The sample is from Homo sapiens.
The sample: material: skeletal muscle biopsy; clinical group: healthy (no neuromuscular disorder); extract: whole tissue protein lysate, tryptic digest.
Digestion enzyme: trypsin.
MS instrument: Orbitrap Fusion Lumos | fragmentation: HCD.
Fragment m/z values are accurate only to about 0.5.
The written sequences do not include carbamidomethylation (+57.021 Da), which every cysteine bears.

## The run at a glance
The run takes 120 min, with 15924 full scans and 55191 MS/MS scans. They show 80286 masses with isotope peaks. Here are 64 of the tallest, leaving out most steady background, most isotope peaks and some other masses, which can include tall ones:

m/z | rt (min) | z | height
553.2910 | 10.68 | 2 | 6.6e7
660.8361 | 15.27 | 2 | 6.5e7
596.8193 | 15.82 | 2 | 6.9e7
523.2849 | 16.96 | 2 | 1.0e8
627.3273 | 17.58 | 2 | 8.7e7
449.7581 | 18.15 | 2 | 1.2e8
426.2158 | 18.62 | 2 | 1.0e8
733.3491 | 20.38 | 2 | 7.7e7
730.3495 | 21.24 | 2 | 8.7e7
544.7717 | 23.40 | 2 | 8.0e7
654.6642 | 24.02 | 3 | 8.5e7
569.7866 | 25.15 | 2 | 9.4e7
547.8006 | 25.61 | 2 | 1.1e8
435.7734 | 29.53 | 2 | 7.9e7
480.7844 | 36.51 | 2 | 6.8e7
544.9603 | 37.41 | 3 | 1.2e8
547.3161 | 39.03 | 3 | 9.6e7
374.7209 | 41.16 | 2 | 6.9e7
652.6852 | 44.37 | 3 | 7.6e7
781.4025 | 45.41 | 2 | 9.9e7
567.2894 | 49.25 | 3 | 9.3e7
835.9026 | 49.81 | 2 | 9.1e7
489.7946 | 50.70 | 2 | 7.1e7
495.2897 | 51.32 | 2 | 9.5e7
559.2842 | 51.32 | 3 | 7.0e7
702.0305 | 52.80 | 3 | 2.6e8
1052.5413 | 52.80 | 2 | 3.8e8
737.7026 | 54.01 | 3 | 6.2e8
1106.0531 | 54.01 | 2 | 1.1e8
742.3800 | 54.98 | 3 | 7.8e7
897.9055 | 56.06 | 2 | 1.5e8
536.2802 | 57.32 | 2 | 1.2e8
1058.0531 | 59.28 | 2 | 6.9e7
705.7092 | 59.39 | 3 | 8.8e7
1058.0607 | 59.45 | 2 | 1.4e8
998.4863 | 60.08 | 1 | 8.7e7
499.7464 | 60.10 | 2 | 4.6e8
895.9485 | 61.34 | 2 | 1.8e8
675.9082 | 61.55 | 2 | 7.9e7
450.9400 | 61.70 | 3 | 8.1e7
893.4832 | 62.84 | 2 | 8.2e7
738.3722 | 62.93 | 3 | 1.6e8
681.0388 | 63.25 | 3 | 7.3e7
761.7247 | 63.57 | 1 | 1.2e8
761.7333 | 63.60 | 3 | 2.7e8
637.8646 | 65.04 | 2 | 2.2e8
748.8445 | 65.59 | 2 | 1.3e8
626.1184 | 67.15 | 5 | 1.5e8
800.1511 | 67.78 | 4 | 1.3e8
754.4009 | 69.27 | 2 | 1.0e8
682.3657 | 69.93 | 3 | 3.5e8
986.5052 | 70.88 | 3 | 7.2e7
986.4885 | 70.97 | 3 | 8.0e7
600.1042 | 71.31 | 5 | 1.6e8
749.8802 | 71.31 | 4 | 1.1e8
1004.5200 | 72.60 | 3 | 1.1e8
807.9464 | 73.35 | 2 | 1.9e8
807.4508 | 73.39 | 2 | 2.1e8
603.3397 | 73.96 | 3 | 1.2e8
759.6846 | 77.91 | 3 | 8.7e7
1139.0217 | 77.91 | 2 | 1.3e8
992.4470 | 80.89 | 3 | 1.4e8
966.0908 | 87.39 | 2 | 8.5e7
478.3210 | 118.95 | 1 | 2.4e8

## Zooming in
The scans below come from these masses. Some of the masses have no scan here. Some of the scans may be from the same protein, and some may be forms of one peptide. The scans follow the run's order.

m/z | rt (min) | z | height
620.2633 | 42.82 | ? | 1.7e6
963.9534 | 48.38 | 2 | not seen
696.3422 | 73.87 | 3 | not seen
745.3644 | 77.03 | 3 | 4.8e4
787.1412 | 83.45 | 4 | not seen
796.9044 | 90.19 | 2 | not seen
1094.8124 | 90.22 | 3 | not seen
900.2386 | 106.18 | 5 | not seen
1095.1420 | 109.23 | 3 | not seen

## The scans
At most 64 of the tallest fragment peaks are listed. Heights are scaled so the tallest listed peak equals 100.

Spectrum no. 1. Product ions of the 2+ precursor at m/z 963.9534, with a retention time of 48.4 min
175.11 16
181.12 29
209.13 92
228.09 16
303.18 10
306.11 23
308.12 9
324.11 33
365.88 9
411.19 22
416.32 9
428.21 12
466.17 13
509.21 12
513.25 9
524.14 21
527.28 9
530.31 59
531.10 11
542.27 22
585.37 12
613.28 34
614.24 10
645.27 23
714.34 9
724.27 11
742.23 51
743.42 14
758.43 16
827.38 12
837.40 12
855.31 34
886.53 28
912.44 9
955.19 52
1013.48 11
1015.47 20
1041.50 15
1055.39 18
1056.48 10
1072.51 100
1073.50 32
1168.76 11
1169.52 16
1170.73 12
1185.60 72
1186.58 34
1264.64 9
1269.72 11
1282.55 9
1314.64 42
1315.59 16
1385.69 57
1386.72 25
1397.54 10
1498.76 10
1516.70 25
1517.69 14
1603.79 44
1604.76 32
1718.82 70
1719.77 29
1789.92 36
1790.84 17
What it could be:
  HADSMAELGEQIDNLQR [99%]
Peak assignments: 175.11 (y1), 181.12 (a2), 209.13 (b2), 303.18 (y2), 306.11 (b3-H2O), 324.11 (b3), 411.19 (b4), 416.32 (y3), 428.21 (b8^2), 513.25 (y4-NH3), 524.14 (b5-H2O), 530.31 (y4), 542.27 (b5), 585.37 (b11^2 or a6), 613.28 (b6), 614.24 (b6 isotope), 645.27 (y5), 714.34 (a7), 724.27 (b7-H2O), 742.23 (b7), 743.42 (b7 isotope), 758.43 (y6), 827.38 (a8), 837.40 (b8-H2O), 855.31 (b8), 886.53 (y7), 912.44 (b9), 955.19 (prec-H2O^2), 1015.47 (y8), 1041.50 (b10), 1072.51 (y9), 1073.50 (y9 isotope), 1169.52 (b11), 1185.60 (y10), 1186.58 (y10 isotope), 1264.64 (b12-H2O), 1282.55 (b12), 1314.64 (y11), 1315.59 (y11 isotope), 1385.69 (y12), 1386.72 (y12 isotope), 1397.54 (b13), 1498.76 (y13-H2O), 1516.70 (y13), 1517.69 (y13 isotope), 1603.79 (y14), 1604.76 (y14 isotope), 1718.82 (y15), 1719.77 (y15 isotope), 1789.92 (y16), 1790.84 (y16 isotope)

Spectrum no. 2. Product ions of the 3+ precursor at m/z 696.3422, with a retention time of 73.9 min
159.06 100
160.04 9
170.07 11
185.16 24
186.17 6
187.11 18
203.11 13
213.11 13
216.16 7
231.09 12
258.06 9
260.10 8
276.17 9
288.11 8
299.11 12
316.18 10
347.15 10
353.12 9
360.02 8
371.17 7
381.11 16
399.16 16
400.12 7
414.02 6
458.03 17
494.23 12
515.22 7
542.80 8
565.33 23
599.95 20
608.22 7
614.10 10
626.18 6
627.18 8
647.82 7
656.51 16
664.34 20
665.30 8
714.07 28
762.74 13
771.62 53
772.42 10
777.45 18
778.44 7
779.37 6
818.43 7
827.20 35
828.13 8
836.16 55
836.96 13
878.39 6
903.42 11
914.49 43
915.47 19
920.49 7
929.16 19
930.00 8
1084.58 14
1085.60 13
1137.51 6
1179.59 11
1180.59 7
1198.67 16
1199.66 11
What it could be:
  ETWEDDLNGIHIVAFAEK [99%]
Peak assignments: 159.06 (immonium W), 203.11 (a2), 213.11 (b2-H2O), 231.09 (b2), 258.06 (y2-H2O), 276.17 (y2), 347.15 (y3), 399.16 (b3-H2O), 458.03 (y8^2), 494.23 (y4), 542.80 (y10^2), 565.33 (y5), 599.95 (y11^2), 656.51 (y12^2), 664.34 (y6), 665.30 (y6 isotope), 714.07 (y13^2), 771.62 (y14^2), 777.45 (y7), 778.44 (y7 isotope), 827.20 (y15-H2O^2), 836.16 (y15^2), 914.49 (y8), 915.47 (y8 isotope), 929.16 (y16^2), 1084.58 (y10), 1198.67 (y11), 1199.66 (y11 isotope)

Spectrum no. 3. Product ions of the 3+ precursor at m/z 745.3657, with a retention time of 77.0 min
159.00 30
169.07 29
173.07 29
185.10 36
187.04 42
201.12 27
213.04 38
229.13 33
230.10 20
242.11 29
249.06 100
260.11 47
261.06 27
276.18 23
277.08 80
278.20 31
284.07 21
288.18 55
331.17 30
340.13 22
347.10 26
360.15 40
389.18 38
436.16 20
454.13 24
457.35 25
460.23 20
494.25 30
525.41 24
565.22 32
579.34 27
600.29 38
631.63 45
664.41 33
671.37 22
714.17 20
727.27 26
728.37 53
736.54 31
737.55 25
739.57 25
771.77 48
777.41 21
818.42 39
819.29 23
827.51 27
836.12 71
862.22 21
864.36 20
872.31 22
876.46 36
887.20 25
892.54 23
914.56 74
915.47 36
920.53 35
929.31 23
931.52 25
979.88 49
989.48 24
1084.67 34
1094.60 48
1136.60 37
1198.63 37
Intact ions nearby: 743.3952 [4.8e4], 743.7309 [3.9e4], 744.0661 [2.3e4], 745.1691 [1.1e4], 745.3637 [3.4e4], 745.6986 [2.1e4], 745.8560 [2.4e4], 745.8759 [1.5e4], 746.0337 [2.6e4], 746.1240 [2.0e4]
Compared with scan 2, this peptide measures about 147.07 Da heavier. Shared peaks include scan 2's y8, y10, y11, y11^2, y13^2, y14^2, y15^2 and y16^2.
What it could be:
  FETWEDDLNGIHIVAFAEK [99%]
Peak assignments: 159.00 (immonium W), 249.06 (a2), 276.18 (y2), 277.08 (b2), 347.10 (y3), 360.15 (b3-H2O), 494.25 (y4), 565.22 (y5), 600.29 (y11^2), 664.41 (y6), 714.17 (y13^2), 739.57 (prec-H2O^3), 771.77 (y14^2), 777.41 (y7), 836.12 (y15^2), 914.56 (y8), 915.47 (y8 isotope), 929.31 (y16^2), 979.88 (b17^2 or y17^2), 1084.67 (y10), 1198.63 (y11)

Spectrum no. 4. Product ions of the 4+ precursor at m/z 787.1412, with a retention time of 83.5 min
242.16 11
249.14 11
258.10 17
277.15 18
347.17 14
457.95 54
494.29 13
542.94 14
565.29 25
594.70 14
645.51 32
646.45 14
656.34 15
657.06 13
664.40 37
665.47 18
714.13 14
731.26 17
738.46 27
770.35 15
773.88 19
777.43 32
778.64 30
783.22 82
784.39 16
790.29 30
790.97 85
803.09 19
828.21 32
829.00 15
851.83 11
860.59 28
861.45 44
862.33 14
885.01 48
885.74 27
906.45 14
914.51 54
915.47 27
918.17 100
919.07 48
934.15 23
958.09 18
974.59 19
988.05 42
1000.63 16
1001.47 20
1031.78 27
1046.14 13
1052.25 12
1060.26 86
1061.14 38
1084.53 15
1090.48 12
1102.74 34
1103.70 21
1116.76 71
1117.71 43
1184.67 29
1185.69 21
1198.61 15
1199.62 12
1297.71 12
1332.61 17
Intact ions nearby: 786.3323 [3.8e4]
Compared with scan 3, this peptide measures about 911.46 Da heavier. The peaks in common include that scan's y4, y5, y6, y7, y8, y10, y11 and y13^2.
What it could be:
  RLRPEEMFETWEDDLNGIHIVAFAEK [99%]
Peak assignments: 242.16 (a2), 258.10 (y2-H2O), 347.17 (y3), 457.95 (y8^2), 494.29 (y4), 542.94 (y10^2), 565.29 (y5), 594.70 (b9^2), 645.51 (b10^2), 656.34 (y12^2), 664.40 (y6), 665.47 (y6 isotope), 714.13 (y13^2), 738.46 (b11^2), 777.43 (y7), 803.09 (b12^2), 828.21 (b20^3), 860.59 (b13^2), 861.45 (b21^3), 885.01 (b22^3), 914.51 (y8), 915.47 (y8 isotope), 918.17 (b14^2), 974.59 (b15^2), 1000.63 (b25^3), 1031.78 (b16^2), 1060.26 (b17^2), 1084.53 (y10), 1116.76 (b18^2), 1198.61 (y11), 1199.62 (y11 isotope)

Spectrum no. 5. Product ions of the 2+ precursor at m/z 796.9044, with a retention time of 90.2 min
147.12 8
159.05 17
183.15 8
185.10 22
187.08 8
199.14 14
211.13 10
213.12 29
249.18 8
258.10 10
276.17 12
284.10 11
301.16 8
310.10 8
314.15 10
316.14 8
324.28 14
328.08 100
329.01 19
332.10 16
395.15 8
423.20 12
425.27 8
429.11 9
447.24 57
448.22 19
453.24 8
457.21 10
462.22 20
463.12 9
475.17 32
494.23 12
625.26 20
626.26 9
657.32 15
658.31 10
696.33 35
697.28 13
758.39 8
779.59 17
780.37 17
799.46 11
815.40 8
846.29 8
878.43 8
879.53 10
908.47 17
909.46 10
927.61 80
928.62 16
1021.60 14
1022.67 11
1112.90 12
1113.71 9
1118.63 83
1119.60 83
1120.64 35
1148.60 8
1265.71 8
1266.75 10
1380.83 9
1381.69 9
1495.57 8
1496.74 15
What it could be:
  PDDFPLLVAYWEK [99%]
Peak assignments: 147.12 (y1), 159.05 (immonium W), 185.10 (a2), 213.12 (b2), 258.10 (y2-H2O), 276.17 (y2), 310.10 (b3-H2O), 328.08 (b3), 447.24 (a4), 457.21 (b4-H2O), 462.22 (y3), 475.17 (b4), 625.26 (y4), 626.26 (y4 isotope), 657.32 (a6), 696.33 (y5), 697.28 (y5 isotope), 780.37 (b7-H2O), 879.53 (b8-H2O), 908.47 (y7), 909.46 (y7 isotope), 1021.60 (y8), 1022.67 (y8 isotope), 1118.63 (y9), 1265.71 (y10), 1380.83 (y11), 1381.69 (y11 isotope)

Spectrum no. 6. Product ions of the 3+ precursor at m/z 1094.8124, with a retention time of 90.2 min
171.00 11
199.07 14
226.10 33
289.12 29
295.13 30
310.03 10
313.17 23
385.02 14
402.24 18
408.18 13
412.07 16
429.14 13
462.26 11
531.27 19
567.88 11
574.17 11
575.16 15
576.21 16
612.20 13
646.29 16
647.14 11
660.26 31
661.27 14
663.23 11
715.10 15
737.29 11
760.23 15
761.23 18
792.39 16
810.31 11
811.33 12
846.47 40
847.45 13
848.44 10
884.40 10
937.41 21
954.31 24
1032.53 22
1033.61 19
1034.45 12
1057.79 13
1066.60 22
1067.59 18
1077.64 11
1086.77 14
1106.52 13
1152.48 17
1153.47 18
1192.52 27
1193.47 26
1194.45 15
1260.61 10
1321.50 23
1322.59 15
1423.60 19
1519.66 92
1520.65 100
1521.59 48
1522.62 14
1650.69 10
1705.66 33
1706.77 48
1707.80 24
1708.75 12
What it could be:
  QWNYACMPTPQSLGEPTECWWEEINR [99%]
Peak assignments: 289.12 (y2), 402.24 (y3), 412.07 (b3-NH3 or b6^2), 429.14 (b3), 531.27 (y4), 574.17 (b4-H2O), 575.16 (b4-NH3), 646.29 (b5-NH3), 660.26 (y5), 661.27 (y5 isotope), 663.23 (b5), 760.23 (y11^2), 846.47 (y6), 847.45 (y6 isotope), 937.41 (b7-NH3), 954.31 (b7), 1032.53 (y7), 1152.48 (b9), 1192.52 (y8), 1193.47 (y8 isotope), 1321.50 (y9), 1322.59 (y9 isotope), 1519.66 (y11), 1520.65 (y11 isotope), 1705.66 (y13)

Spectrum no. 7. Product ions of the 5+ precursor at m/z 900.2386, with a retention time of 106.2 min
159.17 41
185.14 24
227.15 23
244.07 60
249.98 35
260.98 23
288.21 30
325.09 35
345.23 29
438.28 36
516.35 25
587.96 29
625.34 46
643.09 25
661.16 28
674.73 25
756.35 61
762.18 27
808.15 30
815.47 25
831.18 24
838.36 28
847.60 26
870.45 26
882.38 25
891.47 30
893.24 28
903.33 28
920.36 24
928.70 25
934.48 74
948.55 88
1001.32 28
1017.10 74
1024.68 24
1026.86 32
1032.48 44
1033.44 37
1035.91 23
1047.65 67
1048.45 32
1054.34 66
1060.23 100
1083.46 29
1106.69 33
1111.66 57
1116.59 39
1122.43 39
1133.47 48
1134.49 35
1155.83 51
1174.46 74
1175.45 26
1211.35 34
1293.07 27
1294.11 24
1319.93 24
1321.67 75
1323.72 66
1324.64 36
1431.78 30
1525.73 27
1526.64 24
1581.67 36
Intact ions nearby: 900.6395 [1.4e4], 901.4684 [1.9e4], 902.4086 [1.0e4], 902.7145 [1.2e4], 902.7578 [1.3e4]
What it could be:
  LRPEEMFETWEDDLNGIHIVAFAEKSDPDGYEFLEILK selected as M+1 [75%]
  LRPEEMFETWEDDLN[Deamidated]GIHIVAFAEKSDPDGYEFLEILK [20%]
Peak assignments (first sequence): 159.17 (immonium W), 625.34 (b5), 756.35 (b6), 762.18 (y20^3), 808.15 (y21^3), 891.47 (y7), 903.33 (b7), 948.55 (b24^3), 1001.32 (y17^2), 1017.10 (y27^3), 1032.48 (b8), 1060.23 (y28^3), 1111.66 (y9), 1133.47 (b9), 1134.49 (b9 isotope), 1155.83 (y30^3), 1211.35 (y21^2), 1323.72 (y11), 1324.64 (y11 isotope), 1525.73 (y13), 1526.64 (y13 isotope)

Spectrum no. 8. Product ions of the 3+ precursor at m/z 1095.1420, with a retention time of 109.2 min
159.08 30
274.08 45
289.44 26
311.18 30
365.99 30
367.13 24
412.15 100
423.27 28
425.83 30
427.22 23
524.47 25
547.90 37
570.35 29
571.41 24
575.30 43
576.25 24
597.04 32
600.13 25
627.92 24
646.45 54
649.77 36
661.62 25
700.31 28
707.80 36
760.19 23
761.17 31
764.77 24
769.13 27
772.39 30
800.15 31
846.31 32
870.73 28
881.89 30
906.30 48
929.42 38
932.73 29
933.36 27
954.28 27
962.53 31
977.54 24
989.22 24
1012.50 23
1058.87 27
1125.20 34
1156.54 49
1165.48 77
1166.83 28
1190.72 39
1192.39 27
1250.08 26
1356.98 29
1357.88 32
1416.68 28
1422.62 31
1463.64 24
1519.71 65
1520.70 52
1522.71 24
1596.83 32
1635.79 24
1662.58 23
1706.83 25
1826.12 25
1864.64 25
What it could be:
  QWNYACMPTPQSLGEPTECWWEEINR selected as M+1 [80%]
Peak assignments: 159.08 (immonium W), 412.15 (b3-NH3 or b6^2), 575.30 (b4-NH3), 597.04 (y8^2), 661.62 (y9^2), 846.31 (y6), 954.28 (b7), 1165.48 (y19^2), 1192.39 (y8), 1422.62 (y10), 1519.71 (y11), 1520.70 (y11 isotope)

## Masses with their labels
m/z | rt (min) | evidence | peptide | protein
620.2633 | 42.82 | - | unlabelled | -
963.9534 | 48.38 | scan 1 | HADSMAELGEQIDNLQR | MYH8
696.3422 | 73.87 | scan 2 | ETWEDDLNGIHIVAFAEK | CASQ2
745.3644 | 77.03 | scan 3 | FETWEDDLNGIHIVAFAEK | CASQ2
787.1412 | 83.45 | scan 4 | RLRPEEMFETWEDDLNGIHIVAFAEK | CASQ2
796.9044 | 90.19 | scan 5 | PDDFPLLVAYWEK | CASQ2
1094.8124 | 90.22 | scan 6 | QWNYACMPTPQSLGEPTECWWEEINR | DPT
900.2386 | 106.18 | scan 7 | LRPEEMFETWEDDLNGIHIVAFAEKSDPDGYEFLEILK selected as M+1 (uncertain) | CASQ2
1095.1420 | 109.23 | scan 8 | QWNYACMPTPQSLGEPTECWWEEINR selected as M+1 (uncertain) | DPT, if the peptide is right

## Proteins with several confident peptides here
- Scans 2, 3, 4, 5 and 7: 5 peptides of Calsequestrin-2 (CASQ2, O14958). These scans cover residues 251-289 and 308-320 of its 399 residues.